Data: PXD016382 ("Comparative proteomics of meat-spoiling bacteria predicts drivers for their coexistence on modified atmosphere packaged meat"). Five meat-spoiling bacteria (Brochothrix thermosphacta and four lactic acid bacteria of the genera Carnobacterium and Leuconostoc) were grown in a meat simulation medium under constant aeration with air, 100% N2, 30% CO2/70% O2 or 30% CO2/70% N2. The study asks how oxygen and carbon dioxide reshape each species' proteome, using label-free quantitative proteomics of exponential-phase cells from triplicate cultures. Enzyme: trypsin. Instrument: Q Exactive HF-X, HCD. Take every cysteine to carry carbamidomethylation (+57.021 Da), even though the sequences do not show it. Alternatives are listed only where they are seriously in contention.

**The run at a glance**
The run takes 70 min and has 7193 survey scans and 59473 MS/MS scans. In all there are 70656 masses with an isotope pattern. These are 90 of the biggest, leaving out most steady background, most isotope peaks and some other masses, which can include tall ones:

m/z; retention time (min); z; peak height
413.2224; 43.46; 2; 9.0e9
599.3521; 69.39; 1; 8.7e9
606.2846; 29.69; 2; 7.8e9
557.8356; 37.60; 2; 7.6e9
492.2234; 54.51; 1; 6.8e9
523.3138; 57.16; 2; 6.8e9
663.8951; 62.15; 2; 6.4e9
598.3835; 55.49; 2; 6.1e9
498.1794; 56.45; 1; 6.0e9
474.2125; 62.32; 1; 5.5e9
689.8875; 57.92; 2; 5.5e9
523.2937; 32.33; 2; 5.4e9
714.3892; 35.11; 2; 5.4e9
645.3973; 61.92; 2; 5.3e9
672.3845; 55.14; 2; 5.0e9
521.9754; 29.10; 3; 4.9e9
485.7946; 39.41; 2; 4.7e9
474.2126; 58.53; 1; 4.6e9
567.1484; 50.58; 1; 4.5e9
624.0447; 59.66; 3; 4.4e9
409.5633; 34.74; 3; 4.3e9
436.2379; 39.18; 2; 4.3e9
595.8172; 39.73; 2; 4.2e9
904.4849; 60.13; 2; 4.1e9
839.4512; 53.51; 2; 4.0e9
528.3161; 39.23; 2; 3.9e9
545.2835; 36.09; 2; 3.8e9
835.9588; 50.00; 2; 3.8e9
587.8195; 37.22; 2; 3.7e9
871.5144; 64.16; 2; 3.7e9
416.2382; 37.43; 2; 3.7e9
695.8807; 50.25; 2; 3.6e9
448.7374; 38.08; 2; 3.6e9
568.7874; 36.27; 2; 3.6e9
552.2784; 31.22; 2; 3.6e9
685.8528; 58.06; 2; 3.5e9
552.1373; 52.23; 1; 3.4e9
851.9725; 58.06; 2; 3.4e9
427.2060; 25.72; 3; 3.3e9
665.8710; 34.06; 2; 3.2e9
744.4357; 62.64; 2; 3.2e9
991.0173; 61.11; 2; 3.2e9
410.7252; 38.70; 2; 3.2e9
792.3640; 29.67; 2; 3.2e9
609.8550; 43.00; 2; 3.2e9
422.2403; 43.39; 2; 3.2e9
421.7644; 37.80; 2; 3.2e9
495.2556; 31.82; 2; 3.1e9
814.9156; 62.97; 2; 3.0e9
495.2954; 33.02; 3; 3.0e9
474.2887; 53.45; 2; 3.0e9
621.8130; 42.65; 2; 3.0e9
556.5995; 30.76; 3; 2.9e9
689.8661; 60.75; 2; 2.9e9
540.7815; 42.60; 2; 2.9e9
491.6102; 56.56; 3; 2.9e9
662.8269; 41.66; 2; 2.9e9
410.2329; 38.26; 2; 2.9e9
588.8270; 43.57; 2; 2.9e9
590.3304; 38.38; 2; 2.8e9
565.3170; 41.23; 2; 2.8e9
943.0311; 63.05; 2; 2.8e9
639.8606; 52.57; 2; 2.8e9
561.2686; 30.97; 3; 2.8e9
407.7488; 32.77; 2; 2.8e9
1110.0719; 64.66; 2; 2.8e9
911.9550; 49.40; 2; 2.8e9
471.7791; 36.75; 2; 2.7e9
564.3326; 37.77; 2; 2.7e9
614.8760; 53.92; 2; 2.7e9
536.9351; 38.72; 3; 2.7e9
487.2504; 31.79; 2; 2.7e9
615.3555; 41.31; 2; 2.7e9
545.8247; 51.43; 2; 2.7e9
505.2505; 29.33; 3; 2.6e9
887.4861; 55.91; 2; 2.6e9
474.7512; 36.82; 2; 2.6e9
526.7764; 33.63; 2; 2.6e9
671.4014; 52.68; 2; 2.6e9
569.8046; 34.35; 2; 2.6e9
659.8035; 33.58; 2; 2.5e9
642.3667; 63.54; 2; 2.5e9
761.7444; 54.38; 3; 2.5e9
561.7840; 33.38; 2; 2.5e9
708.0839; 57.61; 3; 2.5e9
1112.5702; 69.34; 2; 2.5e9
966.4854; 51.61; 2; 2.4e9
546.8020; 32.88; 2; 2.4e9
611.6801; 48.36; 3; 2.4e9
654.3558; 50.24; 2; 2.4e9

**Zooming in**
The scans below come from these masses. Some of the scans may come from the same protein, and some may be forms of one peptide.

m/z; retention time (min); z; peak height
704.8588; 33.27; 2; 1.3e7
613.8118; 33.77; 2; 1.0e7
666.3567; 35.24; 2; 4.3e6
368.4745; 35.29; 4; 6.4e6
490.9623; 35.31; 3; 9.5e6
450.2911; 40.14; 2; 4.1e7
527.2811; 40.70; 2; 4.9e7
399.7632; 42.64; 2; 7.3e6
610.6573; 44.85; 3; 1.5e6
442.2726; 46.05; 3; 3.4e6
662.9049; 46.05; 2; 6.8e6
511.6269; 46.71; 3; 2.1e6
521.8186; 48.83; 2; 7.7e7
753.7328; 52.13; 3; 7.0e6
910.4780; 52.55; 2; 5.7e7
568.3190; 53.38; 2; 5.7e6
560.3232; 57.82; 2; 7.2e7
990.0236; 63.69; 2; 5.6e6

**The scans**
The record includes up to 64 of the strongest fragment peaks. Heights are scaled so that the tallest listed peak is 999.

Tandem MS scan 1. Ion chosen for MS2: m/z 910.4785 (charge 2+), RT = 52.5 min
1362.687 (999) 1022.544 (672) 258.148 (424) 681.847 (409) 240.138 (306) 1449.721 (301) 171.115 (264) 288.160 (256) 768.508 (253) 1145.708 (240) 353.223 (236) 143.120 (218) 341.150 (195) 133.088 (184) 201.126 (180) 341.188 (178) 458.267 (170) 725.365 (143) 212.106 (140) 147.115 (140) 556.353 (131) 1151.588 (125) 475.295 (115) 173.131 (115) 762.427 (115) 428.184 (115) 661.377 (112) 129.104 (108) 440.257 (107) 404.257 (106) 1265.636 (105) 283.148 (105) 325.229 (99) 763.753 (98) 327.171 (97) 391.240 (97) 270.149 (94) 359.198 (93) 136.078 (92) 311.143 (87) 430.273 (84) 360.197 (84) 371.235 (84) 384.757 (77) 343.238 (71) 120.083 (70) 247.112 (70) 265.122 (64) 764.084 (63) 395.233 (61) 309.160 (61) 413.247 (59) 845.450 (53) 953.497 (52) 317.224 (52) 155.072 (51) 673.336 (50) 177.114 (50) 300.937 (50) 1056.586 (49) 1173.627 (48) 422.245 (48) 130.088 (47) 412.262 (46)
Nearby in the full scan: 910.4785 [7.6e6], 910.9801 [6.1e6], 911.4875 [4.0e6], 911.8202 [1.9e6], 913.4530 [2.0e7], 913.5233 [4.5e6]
Peptide call: AVSLSPNEPYTWASGIK
Probability: 99%
Source protein: Orotate phosphoribosyltransferase (pyrE, A0A7Z8G475)
Annotation: 129.104 = y1-18, 130.088 = y1-17, 136.078 = imm(Y), 143.120 = a2, 147.115 = y1, 171.115 = b2, 173.131 = int. SL-28, 201.126 = int. SL, 212.106 = int. PN, 240.138 = b3-18, 247.112 = int. YT-18, 258.148 = b3, 265.122 = int. YT, 270.149 = int. SLS-18, 288.160 = int. SLS, 317.224 = y3, 341.150 = int. PNE, 343.238 = a4, 353.223 = b4-18, 371.235 = b4, 404.257 = y4, 428.184 = int. SPNE, 430.273 = a5, 440.257 = b5-18, 458.267 = b5, 475.295 = y5, 661.377 = y6, 673.336 = y12-17^2, 681.847 = y12^2, 725.365 = y13^2, 762.427 = y7, 1022.544 = y9, 1151.588 = y10, 1265.636 = y11, 1362.687 = y12, 1449.721 = y13

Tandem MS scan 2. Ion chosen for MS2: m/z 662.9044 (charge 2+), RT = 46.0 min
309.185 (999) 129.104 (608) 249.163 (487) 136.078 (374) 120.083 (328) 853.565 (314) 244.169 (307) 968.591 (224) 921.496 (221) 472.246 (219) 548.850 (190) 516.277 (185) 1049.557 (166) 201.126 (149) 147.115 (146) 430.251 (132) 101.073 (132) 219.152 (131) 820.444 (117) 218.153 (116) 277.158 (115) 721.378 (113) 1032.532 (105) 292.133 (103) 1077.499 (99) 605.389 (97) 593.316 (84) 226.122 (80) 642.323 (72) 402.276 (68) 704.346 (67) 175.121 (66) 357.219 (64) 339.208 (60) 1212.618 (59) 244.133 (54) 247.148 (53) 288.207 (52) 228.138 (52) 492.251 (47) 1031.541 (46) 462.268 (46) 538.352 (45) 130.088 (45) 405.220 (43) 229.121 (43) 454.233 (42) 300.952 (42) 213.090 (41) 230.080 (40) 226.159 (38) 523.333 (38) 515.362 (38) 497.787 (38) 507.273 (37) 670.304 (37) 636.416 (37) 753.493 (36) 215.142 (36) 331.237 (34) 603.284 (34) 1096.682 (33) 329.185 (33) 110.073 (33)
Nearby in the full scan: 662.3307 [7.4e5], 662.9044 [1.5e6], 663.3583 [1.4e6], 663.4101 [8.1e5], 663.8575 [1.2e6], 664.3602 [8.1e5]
Peptide call: DLKDPQIIAIAK
Probability: 99%
Source protein: Ribonuclease HIII (rnhC, A0AAW8RFX8)
Annotation: 101.073 = imm(Q), 129.104 = y1-18, 130.088 = y1-17, 147.115 = y1, 201.126 = a2, 218.153 = y2, 229.121 = b2, 331.237 = y3, 339.208 = b3-18, 357.219 = b3, 402.276 = y4, 454.233 = b4-18, 462.268 = b8^2, 472.246 = b4, 497.787 = b9^2, 515.362 = y5, 523.333 = int. PQIIA, 548.850 = y10^2, 605.389 = y11^2, 636.416 = int. PQIIAI, 853.565 = y8, 968.591 = y9, 1096.682 = y10
Looks chimeric with: LYQTVQYWPK, charge 2, m/z 663.36; its peaks: 244.169 = y2, 277.158 = b2, 405.220 = b3, 430.251 = y3, 593.316 = y4, 721.378 = y5, 820.444 = y6, 921.496 = y7, 1049.557 = y8, 1212.618 = y9

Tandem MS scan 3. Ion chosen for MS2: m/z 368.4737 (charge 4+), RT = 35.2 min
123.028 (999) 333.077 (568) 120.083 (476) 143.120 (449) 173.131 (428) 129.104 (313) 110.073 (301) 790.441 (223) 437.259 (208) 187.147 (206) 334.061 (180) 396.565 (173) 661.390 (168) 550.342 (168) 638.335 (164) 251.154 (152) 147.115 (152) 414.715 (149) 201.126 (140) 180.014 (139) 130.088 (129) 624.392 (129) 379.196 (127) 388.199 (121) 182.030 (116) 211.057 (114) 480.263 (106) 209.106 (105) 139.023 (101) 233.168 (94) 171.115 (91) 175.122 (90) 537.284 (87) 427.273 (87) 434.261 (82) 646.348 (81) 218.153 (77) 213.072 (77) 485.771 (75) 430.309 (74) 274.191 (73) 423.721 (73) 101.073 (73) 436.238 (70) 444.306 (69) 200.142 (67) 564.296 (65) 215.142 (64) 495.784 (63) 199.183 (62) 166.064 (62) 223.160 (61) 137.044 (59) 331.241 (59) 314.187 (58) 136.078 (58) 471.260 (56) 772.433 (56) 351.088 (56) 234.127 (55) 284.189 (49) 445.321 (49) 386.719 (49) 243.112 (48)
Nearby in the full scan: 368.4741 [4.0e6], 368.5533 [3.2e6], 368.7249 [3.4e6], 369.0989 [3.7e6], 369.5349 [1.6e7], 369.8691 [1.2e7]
Peptide call: AVLHNQALGHVLAK
Probability: 99%
Source protein: Ribonuclease HIII (rnhC, A0AAW8RFX8)
Annotation: 101.073 = imm(Q), 110.073 = imm(H), 129.104 = y1-18, 130.088 = y1-17, 143.120 = a2, 147.115 = y1, 171.115 = b2, 200.142 = y2-18, 201.126 = y2-17, 218.153 = y2, 284.189 = y5^2, 331.241 = y3, 396.565 = y11^3, 430.309 = y4, 434.261 = y12^3, 550.342 = y5-17, 624.392 = y6

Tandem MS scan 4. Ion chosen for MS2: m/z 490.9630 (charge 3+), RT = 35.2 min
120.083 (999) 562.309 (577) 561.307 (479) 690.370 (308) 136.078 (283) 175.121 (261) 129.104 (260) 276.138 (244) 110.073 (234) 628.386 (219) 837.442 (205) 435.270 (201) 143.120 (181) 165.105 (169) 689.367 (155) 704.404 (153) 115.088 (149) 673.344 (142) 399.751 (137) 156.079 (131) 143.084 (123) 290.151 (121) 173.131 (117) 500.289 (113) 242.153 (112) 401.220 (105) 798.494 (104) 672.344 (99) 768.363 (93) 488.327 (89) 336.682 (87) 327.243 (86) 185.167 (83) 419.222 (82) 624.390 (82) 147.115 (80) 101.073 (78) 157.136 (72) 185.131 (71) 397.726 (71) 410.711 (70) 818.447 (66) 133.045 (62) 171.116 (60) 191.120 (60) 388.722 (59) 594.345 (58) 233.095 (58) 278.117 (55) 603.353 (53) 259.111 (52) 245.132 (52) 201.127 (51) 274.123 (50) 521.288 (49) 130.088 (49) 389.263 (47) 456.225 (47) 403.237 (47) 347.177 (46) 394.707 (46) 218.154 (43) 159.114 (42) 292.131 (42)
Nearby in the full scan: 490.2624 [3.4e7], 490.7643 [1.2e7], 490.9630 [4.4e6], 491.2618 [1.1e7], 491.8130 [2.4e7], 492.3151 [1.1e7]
Same neutral mass as scan 3, in a different charge state and at about the same time. Recurring here: scan 3's b2, y1, y2 and y6.
Peptide call: AVLHNQALGHVLAK
Probability: 90%
Source protein: Ribonuclease HIII (rnhC, A0AAW8RFX8)
Annotation: 101.073 = imm(Q), 110.073 = imm(H), 129.104 = y1-18, 130.088 = y1-17, 143.120 = a2, 147.115 = y1, 171.116 = b2, 201.127 = y2-17, 218.154 = y2, 521.288 = b10^2, 562.309 = b11-17^2, 594.345 = y11^2, 624.390 = y6
Looks chimeric with: LAGIKVPER, charge 2, m/z 491.81; its peaks: 175.121 = y1, 185.131 = b2, 242.153 = b3, 401.220 = y3, 500.289 = y4, 628.386 = y5, 798.494 = y7

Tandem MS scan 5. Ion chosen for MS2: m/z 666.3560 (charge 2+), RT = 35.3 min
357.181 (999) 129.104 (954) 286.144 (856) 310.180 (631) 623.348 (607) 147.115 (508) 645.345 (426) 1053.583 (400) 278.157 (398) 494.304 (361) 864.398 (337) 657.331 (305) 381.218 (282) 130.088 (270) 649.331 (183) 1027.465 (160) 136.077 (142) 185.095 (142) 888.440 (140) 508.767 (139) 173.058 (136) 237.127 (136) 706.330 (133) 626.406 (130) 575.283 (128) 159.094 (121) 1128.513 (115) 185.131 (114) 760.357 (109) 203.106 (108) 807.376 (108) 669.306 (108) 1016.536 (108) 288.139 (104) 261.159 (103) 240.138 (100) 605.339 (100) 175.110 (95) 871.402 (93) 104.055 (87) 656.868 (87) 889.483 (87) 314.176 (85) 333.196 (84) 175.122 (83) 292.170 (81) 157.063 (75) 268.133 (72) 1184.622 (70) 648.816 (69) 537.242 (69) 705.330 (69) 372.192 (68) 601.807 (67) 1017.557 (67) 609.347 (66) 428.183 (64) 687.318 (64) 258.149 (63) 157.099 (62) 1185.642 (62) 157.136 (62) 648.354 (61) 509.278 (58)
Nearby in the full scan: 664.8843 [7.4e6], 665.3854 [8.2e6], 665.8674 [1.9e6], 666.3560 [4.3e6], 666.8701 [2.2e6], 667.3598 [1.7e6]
Peptide call: EWKKDPASWGK
Probability: 25%
Close rivals: anything else (prob. 75%)
Source protein: a variant or close relative of Orotate phosphoribosyltransferase (pyrE, A0A7Z8G475), if the peptide is right
Annotation: 130.088 = y1-17, 147.115 = y1, 159.094 = imm(W), 288.139 = a2, 645.345 = y6, 657.331 = prec-18^2, 760.357 = y7, 1016.536 = y9, 1184.622 = y10-18

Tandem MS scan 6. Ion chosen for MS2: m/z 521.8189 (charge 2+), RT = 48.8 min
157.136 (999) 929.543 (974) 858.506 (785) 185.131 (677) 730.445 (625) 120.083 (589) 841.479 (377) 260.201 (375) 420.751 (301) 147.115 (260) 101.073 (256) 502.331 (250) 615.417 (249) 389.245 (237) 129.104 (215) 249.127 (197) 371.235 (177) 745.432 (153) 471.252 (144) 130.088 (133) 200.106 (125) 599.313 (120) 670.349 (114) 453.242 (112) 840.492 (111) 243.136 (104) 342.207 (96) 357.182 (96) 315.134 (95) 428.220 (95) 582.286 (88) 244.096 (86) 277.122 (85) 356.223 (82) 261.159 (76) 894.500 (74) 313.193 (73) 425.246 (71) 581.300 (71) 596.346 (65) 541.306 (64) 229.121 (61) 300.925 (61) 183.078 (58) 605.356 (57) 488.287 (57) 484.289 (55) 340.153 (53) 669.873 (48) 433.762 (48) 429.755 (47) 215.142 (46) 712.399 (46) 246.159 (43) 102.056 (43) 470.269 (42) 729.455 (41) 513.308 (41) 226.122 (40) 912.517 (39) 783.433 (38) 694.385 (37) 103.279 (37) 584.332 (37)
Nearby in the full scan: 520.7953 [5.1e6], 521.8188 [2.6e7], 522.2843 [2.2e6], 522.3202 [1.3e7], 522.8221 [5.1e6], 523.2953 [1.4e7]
Peptide call: IAQDLLEIK
Probability: 99%
Source protein: Orotate phosphoribosyltransferase (pyrE, A0A7Z8G475)
Annotation: 101.073 = imm(Q), 102.056 = imm(E), 129.104 = y1-18, 130.088 = y1-17, 147.115 = y1, 157.136 = a2, 185.131 = b2, 200.106 = int. AQ, 215.142 = int. LE-28, 229.121 = int. DL, 243.136 = int. LE, 244.096 = int. QD, 260.201 = y2, 313.193 = b3, 315.134 = int. AQD, 342.207 = int. DLL, 356.223 = int. LLE, 357.182 = int. QDL, 371.235 = y3-18, 389.245 = y3, 420.751 = y7-18^2, 428.220 = b4, 429.755 = y7^2, 470.269 = int. QDLL, 471.252 = int. DLLE, 502.331 = y4, 513.308 = prec-17^2, 541.306 = b5, 615.417 = y5, 730.445 = y6, 783.433 = b7, 840.492 = y7-18, 841.479 = y7-17, 858.506 = y7, 912.517 = y8-17, 929.543 = y8

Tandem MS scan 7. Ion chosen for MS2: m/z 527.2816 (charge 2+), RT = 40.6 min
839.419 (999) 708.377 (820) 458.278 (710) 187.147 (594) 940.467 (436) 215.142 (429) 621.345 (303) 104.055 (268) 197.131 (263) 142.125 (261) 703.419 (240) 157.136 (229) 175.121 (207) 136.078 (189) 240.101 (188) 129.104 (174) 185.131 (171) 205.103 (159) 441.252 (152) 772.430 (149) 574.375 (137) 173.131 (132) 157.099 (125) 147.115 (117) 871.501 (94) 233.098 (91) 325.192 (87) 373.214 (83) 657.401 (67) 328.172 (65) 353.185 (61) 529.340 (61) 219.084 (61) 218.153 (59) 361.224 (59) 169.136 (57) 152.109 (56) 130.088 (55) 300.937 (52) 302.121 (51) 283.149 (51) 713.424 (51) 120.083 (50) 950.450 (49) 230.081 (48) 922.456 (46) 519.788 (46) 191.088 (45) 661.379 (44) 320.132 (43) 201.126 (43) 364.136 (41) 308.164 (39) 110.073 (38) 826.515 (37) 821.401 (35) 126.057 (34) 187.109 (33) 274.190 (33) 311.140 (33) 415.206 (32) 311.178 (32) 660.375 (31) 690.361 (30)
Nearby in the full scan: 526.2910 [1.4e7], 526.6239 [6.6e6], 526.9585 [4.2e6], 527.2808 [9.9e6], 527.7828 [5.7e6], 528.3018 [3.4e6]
Peptide call: ITMSYPSVR
Probability: 99%
Source protein: Orotate phosphoribosyltransferase (pyrE, A0A7Z8G475)
Annotation: 104.055 = imm(M), 136.078 = imm(Y), 175.121 = y1, 187.109 = int. SV, 187.147 = a2, 191.088 = int. MS-28, 197.131 = b2-18, 205.103 = int. TM-28, 215.142 = b2, 219.084 = int. MS, 233.098 = int. TM, 274.190 = y2, 302.121 = int. TMS-18, 311.178 = y5^2, 320.132 = int. TMS, 328.172 = b3-18, 361.224 = y3, 415.206 = b4-18, 441.252 = y4-17, 458.278 = y4, 621.345 = y5, 690.361 = y6-18, 708.377 = y6, 821.401 = y7-18, 839.419 = y7, 922.456 = y8-18, 940.467 = y8

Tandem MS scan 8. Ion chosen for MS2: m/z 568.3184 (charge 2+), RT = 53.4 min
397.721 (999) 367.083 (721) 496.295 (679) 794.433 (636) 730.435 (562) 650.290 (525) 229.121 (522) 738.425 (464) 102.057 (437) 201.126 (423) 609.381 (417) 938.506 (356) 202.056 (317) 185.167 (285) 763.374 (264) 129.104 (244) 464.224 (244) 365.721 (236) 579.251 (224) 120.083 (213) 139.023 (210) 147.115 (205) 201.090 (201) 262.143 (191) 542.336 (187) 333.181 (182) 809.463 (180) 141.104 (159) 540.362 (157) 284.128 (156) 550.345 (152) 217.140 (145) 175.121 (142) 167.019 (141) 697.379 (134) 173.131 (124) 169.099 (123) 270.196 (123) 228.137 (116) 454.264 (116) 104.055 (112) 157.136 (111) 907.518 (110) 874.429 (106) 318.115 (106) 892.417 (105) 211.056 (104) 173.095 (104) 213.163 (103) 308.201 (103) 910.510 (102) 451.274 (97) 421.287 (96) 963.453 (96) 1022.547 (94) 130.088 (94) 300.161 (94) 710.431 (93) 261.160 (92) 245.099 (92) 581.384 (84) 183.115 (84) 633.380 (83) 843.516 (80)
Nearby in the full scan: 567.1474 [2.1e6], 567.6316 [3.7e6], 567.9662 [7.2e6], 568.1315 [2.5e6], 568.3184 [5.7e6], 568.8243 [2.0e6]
Peptide call: LDLPM[Oxidation]VYIR
Probability: 99%
Source protein: Orotate phosphoribosyltransferase (pyrE, A0A7Z8G475)
Annotation: 104.055 = imm(M), 175.121 = y1, 201.126 = a2, 229.121 = b2, 270.196 = y2-18, 365.721 = y6-64^2, 397.721 = y6^2, 451.274 = y3, 454.264 = y7^2, 550.345 = y4, 633.380 = y5-64, 697.379 = y5, 730.435 = y6-64, 794.433 = y6, 843.516 = y7-64, 907.518 = y7, 1022.547 = y8

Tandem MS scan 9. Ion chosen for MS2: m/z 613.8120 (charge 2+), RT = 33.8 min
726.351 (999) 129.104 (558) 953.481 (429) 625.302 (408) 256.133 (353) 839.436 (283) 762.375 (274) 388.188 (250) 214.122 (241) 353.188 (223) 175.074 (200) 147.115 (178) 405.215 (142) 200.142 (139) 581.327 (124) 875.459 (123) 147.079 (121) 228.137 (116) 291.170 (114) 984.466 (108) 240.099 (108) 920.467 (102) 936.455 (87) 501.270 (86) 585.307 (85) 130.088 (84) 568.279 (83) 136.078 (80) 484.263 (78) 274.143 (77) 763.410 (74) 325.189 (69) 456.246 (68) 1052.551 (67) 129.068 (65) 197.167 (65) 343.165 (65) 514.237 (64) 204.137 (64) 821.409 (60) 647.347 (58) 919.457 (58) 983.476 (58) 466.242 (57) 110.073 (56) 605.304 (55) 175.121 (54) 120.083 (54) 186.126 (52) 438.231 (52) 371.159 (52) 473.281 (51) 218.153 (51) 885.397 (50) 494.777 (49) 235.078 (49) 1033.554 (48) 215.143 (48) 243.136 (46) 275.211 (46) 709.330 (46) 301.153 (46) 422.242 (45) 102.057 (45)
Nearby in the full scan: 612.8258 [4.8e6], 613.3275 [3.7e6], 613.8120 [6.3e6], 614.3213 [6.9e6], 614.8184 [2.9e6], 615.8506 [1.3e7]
Peptide call: SSVNITGYNSGK
Probability: 99%
Source protein: Ribonuclease HIII (rnhC, A0AAW8RFX8)
Annotation: 129.104 = y1-18, 130.088 = y1-17, 136.078 = imm(Y), 147.079 = a2, 147.115 = y1, 175.074 = b2, 186.126 = y2-18, 200.142 = int. NI-28, 204.137 = y2, 214.122 = int. VN, 215.143 = int. IT, 228.137 = int. NI, 256.133 = b3-18, 274.143 = b3, 291.170 = y3, 301.153 = int. SVN, 371.159 = b4-17, 388.188 = b4, 405.215 = y4, 473.281 = a5, 501.270 = b5, 568.279 = y5, 605.304 = prec-17^2, 625.302 = y6, 709.330 = y7-17, 726.351 = y7, 839.436 = y8, 936.455 = b9, 953.481 = y9, 1052.551 = y10

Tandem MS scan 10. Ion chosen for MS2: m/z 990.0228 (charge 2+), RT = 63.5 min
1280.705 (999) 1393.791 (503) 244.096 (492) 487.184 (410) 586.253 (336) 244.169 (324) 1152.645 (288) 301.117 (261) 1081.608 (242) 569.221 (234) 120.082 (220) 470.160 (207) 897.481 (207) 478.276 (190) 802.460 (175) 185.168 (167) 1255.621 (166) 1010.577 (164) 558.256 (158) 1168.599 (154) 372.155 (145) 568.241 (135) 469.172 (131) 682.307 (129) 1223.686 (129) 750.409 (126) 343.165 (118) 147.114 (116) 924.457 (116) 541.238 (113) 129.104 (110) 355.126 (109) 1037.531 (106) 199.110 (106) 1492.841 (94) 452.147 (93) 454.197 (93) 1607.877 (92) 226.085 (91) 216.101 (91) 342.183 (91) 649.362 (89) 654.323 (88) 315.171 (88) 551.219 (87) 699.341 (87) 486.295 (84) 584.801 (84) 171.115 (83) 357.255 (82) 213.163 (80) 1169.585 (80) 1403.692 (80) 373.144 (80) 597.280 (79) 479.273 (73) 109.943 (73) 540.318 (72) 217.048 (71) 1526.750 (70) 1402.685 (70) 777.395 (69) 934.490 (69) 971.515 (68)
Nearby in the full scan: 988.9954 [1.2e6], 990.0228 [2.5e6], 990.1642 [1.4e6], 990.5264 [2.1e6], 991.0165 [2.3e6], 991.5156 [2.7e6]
Peptide call: NEGADVIGAAAIFTYELPK
Probability: 99%
Source protein: Orotate phosphoribosyltransferase (pyrE, A0A7Z8G475)
Annotation: 120.082 = imm(F), 129.104 = y1-18, 147.114 = y1, 171.115 = int. IG, 185.168 = int. VI-28, 213.163 = int. VI, 216.101 = a2, 226.085 = b2-18, 244.096 = b2, 244.169 = y2, 301.117 = b3, 343.165 = int. GADV, 355.126 = b4-17, 357.255 = y3, 372.155 = b4, 469.172 = b5-18, 470.160 = b5-17, 486.295 = y4, 487.184 = b5, 541.238 = int. FTYE, 558.256 = a6, 568.241 = b6-18, 569.221 = b6-17, 586.253 = b6, 649.362 = y5, 682.307 = b7-17, 699.341 = b7, 750.409 = y6, 897.481 = y7, 1010.577 = y8, 1081.608 = y9, 1152.645 = y10, 1223.686 = y11, 1280.705 = y12, 1393.791 = y13, 1607.877 = y15

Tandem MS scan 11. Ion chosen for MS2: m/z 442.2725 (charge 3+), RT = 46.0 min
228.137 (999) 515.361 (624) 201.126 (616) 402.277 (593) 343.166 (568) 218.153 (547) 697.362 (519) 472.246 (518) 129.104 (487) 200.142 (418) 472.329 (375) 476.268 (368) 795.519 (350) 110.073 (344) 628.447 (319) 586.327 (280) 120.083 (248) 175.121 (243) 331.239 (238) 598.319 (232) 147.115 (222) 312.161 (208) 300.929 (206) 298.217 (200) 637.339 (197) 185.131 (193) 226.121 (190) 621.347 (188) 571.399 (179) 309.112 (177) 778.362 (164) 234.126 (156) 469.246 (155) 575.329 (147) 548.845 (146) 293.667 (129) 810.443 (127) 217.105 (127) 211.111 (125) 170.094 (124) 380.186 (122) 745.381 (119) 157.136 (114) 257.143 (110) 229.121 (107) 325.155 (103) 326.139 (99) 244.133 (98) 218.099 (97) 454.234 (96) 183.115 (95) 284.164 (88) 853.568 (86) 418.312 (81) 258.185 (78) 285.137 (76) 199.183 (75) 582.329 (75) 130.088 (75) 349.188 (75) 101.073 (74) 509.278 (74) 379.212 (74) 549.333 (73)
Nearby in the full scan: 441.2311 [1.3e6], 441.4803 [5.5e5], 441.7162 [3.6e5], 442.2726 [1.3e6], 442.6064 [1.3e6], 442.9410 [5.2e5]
The same neutral mass as scan 2, in a different charge state and at about the same time. Recurring here: scan 2's b4, y1, y2, y3, y4, y5, y8 and y10^2.
Peptide call: DLKDPQIIAIAK
Probability: 99%
Source protein: Ribonuclease HIII (rnhC, A0AAW8RFX8)
Annotation: 101.073 = imm(Q), 129.104 = y1-18, 130.088 = y1-17, 147.115 = y1, 200.142 = y2-18, 201.126 = a2, 211.111 = b2-18, 218.153 = y2, 229.121 = b2, 258.185 = y5^2, 298.217 = int. IIA, 331.239 = y3, 349.188 = b6^2, 402.277 = y4, 454.234 = b4-18, 469.246 = int. KDPQ, 472.246 = b4, 515.361 = y5, 548.845 = y10^2, 628.447 = y6, 697.362 = b6, 810.443 = b7, 853.568 = y8

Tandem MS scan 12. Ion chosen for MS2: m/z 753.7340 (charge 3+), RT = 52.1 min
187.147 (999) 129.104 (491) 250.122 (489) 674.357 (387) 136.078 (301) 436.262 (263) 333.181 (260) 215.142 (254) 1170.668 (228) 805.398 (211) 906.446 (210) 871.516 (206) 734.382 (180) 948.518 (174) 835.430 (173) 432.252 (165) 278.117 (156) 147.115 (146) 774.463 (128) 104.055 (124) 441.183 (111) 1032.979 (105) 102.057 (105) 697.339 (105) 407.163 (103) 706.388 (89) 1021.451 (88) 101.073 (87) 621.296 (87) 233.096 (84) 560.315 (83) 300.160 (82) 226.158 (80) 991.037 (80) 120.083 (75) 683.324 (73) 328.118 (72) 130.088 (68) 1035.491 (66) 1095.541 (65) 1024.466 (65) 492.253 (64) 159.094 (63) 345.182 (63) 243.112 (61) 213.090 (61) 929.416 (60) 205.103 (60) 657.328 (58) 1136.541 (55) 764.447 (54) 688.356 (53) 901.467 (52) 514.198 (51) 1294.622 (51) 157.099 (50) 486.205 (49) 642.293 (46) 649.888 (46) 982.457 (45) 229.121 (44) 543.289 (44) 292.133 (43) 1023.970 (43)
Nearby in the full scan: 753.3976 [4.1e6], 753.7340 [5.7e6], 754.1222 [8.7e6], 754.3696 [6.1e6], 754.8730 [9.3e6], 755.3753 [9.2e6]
Peptide call: NYYQDYLKPTTPPGALFAAK selected as M+1
Probability: 90%
Source protein: Ribonuclease HIII (rnhC, A0AAW8RFX8)
Annotation: 101.073 = imm(Q), 120.083 = imm(F), 129.104 = y1-18, 130.088 = y1-17, 136.078 = imm(Y), 147.115 = y1, 250.122 = a2, 278.117 = b2, 300.160 = int. PTT, 407.163 = int. YQD, 436.262 = y4, 441.183 = b3, 649.888 = y13^2, 774.463 = y8, 871.516 = y9, 991.037 = y18^2, 1170.668 = y12

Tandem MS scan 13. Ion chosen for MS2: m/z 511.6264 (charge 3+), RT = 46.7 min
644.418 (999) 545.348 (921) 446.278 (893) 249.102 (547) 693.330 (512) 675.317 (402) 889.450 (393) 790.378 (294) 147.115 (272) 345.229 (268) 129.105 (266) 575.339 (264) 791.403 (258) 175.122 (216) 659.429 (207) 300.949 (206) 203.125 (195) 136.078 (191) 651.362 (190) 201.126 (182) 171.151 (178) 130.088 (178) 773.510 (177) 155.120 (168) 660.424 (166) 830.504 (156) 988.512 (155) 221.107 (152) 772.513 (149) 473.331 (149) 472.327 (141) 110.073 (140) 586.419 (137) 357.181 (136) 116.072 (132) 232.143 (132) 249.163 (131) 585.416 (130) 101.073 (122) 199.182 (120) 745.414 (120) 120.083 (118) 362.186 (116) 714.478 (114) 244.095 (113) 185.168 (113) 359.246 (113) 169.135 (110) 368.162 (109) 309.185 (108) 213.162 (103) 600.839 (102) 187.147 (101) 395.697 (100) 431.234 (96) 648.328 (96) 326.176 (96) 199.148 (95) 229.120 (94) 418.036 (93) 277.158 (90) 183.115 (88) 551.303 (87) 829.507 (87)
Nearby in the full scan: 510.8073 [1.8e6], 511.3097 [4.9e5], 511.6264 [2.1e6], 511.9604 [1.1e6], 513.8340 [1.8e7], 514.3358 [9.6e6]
Peptide call: ETHPLDPVVVTIGR
Probability: 99%
Source protein: M20 family metallopeptidase (MX635_08445, A0AAW8R9T4)
Annotation: 110.073 = imm(H), 171.151 = int. VV-28, 175.122 = y1, 183.115 = int. VT-18, 199.148 = int. VV, 201.126 = int. VT, 229.120 = int. LD, 232.143 = y2, 326.176 = int. PLD, 345.229 = y3, 368.162 = b3, 395.697 = b7^2, 446.278 = y4, 545.348 = y5, 644.418 = y6, 651.362 = b12^2, 675.317 = b6-18, 693.330 = b6, 790.378 = b7, 889.450 = b8

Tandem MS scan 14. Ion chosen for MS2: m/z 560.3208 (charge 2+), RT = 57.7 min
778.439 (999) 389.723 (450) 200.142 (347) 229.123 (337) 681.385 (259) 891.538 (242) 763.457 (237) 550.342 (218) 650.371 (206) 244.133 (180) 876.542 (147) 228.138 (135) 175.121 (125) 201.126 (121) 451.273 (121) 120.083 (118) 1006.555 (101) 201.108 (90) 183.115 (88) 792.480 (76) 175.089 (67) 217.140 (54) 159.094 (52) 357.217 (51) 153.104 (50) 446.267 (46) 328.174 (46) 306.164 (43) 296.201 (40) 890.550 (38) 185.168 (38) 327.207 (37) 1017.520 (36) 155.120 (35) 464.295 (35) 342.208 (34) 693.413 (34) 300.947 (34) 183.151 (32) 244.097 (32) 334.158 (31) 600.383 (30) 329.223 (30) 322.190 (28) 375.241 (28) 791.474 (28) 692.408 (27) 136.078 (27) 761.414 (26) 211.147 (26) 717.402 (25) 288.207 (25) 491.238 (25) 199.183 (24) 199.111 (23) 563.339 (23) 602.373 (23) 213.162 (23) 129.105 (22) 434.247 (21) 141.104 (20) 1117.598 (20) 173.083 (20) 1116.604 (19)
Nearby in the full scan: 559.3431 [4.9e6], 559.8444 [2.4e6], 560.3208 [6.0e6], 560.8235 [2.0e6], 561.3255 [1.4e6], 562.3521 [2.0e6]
Against scan 8, this peptide measures about 16.00 Da lighter. The peaks in common include that scan's b2, y1, y3 and y4. Shifted by that mass, divided by the ion's charge: that scan's y5 to 681.385, y6 to 778.439, y6^2 to 389.723, y7^2 to 446.267, y8 to 1006.555.
Peptide call: LDLPMVYIR
Probability: 99%
Source protein: Orotate phosphoribosyltransferase (pyrE, A0A7Z8G475)
Annotation: 136.078 = imm(Y), 175.121 = y1, 183.151 = int. LP-28, 201.126 = a2, 211.147 = int. LP, 229.123 = b2, 288.207 = y2, 328.174 = int. PMV, 342.208 = b3, 389.723 = y6^2, 434.247 = y3-17, 446.267 = y7^2, 451.273 = y3, 491.238 = int. PMVY, 550.342 = y4, 681.385 = y5, 761.414 = y6-17, 778.439 = y6, 1006.555 = y8

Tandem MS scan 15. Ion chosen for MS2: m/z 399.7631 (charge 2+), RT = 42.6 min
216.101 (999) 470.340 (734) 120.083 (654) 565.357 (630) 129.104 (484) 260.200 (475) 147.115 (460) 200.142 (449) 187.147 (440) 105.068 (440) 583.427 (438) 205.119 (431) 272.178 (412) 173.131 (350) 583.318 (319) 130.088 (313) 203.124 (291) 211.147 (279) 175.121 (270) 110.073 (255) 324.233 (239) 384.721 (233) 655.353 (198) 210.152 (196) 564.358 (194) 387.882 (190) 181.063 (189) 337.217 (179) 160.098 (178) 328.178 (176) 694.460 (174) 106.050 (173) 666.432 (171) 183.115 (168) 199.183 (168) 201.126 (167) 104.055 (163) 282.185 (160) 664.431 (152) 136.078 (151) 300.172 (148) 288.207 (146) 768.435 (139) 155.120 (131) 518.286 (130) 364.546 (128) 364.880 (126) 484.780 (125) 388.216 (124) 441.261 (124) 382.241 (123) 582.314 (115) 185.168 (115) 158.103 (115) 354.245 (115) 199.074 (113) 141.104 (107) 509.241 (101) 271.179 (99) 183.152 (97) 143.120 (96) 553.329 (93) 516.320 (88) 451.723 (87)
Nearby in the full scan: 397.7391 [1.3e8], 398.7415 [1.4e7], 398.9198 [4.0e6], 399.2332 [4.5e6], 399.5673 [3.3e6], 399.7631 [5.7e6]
Peptide call: SQIPLLK
Probability: 70%
Close rivals: anything else (prob. 30%)
Source protein: Ribonuclease HIII (rnhC, A0AAW8RFX8), if the peptide is right
Annotation: 129.104 = y1-18, 130.088 = y1-17, 147.115 = y1, 199.074 = b2-17, 216.101 = b2, 260.200 = y2, 324.233 = int. IPL, 470.340 = y4, 583.427 = y5, 694.460 = y6-17

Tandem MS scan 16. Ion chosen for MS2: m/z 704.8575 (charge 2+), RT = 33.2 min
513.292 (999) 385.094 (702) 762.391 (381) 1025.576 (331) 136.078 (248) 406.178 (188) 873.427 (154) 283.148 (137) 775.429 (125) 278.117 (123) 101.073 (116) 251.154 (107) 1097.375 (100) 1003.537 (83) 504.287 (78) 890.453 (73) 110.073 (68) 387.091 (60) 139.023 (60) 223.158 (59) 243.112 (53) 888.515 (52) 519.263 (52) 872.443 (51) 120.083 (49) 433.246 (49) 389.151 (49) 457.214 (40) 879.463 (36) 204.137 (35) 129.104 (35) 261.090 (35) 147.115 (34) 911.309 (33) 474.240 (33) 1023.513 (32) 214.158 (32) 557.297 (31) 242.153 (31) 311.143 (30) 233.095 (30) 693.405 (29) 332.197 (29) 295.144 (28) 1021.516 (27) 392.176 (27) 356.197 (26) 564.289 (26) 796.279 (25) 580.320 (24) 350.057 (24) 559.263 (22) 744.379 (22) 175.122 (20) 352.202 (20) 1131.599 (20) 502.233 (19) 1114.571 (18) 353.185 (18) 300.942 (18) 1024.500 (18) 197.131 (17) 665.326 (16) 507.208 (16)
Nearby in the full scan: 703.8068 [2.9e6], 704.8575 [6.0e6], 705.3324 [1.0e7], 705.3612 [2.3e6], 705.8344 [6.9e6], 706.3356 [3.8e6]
Peptide call: YNQIQPTMTQGK
Probability: 99%
Source protein: Ribonuclease HIII (rnhC, A0AAW8RFX8)
Annotation: 101.073 = imm(Q), 129.104 = y1-18, 136.078 = imm(Y), 147.115 = y1, 204.137 = y2, 261.090 = b2-17, 278.117 = b2, 332.197 = y3, 356.197 = int. NQI, 389.151 = b3-17, 406.178 = b3, 433.246 = y4, 502.233 = b4-17, 519.263 = b4, 557.297 = y10-18^2, 559.263 = int. PTMTQ, 564.289 = y5, 744.379 = b6, 762.391 = y7, 872.443 = y8-18, 873.427 = y8-17, 890.453 = y8, 1003.537 = y9, 1114.571 = y10-17, 1131.599 = y10
Looks chimeric with: YFGEDCEDCGR, charge 2, m/z 704.26; its peaks: 175.122 = y1, 311.143 = b2, 392.176 = y3, 507.208 = y4, 796.279 = y6, 911.309 = y7, 1097.375 = y9

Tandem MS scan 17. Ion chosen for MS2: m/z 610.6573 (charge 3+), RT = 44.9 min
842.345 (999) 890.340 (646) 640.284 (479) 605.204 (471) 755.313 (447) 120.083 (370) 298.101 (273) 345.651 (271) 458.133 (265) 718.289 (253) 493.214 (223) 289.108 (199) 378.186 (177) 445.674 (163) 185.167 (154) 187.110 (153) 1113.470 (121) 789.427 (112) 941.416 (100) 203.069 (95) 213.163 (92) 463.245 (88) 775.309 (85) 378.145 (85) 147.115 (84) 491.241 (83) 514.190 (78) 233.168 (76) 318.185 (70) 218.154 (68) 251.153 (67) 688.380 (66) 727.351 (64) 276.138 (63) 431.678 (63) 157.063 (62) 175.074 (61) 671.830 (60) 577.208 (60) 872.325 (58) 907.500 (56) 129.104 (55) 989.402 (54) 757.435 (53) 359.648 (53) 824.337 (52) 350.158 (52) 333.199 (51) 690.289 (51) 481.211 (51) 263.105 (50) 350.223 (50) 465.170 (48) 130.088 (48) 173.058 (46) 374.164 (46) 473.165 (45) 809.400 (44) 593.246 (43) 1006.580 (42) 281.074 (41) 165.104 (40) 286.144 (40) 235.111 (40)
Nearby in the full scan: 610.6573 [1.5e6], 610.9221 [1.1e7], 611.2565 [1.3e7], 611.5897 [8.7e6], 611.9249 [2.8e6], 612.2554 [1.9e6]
Peptide call: VLFQGSSAEQEAHIWK
Probability: 90%
Source protein: Ribonuclease HIII (rnhC, A0AAW8RFX8)
Annotation: 120.083 = imm(F), 129.104 = y1-18, 130.088 = y1-17, 147.115 = y1, 185.167 = a2, 213.163 = b2, 333.199 = y2, 671.830 = y12^2, 727.351 = y13-17^2, 809.400 = y14^2

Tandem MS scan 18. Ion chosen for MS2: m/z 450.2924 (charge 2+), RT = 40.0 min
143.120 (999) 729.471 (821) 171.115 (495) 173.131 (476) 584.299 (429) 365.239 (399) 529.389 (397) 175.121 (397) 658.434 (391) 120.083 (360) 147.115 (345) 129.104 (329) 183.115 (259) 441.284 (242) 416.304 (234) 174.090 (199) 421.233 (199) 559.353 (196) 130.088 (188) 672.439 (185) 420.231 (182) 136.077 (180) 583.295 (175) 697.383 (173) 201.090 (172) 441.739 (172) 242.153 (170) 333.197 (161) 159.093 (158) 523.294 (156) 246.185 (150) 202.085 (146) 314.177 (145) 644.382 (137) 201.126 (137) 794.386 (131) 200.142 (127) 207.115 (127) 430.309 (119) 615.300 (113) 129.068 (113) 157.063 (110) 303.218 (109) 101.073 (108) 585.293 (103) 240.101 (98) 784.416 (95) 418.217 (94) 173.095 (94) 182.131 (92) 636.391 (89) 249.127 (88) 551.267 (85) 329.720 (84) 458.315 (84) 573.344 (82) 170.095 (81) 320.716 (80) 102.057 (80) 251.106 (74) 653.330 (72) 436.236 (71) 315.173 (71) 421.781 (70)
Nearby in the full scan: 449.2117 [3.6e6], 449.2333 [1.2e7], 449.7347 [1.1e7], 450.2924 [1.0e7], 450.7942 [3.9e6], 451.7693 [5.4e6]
Peptide call: GLAELIKR
Probability: 99%
Source protein: Orotate phosphoribosyltransferase (pyrE, A0A7Z8G475)
Annotation: 102.057 = imm(E), 143.120 = a2, 171.115 = b2, 175.121 = y1, 242.153 = b3, 303.218 = y2, 314.177 = int. LAE, 320.716 = y5-18^2, 329.720 = y5^2, 365.239 = y6^2, 416.304 = y3, 421.781 = y7^2, 441.284 = prec-18^2, 529.389 = y4, 658.434 = y5, 729.471 = y6

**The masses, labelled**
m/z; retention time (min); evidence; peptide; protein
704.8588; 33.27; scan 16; YNQIQPTMTQGK; rnhC
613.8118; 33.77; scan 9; SSVNITGYNSGK; rnhC
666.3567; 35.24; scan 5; EWKKDPASWGK (only a guess); a variant or close relative of pyrE, if the peptide is right
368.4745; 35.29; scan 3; AVLHNQALGHVLAK; rnhC
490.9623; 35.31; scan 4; AVLHNQALGHVLAK; rnhC
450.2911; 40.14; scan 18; GLAELIKR; pyrE
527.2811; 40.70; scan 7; ITMSYPSVR; pyrE
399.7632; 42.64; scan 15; SQIPLLK (uncertain); rnhC, if the peptide is right
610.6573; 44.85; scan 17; VLFQGSSAEQEAHIWK; rnhC
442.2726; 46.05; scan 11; DLKDPQIIAIAK; rnhC
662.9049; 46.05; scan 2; DLKDPQIIAIAK; rnhC
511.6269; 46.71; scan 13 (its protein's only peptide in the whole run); ETHPLDPVVVTIGR; M20 family metallopeptidase (A0AAW8R9T4) (rests on one peptide)
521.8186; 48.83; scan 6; IAQDLLEIK; pyrE
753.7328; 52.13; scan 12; NYYQDYLKPTTPPGALFAAK selected as M+1; rnhC
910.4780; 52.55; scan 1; AVSLSPNEPYTWASGIK; pyrE
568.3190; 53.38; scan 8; LDLPM[Oxidation]VYIR; pyrE
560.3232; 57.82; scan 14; LDLPMVYIR; pyrE
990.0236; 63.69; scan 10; NEGADVIGAAAIFTYELPK; pyrE

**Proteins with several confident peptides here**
- Scans 1, 6, 7, 8, 10, 14 and 18: 6 peptides of Orotate phosphoribosyltransferase (pyrE, A0A7Z8G475). These scans cover residues 7-32, 41-49, 55-62, 88-96 and 140-158 of its 209 residues. Scan 5 may belong here too.
- Scans 2, 3, 4, 9, 11, 12, 16 and 17: 6 peptides of Ribonuclease HIII (rnhC, A0AAW8RFX8). These scans cover residues 18-37, 39-66, 137-148, 166-177 and 180-193 of its 312 residues. Scan 15 may belong here too.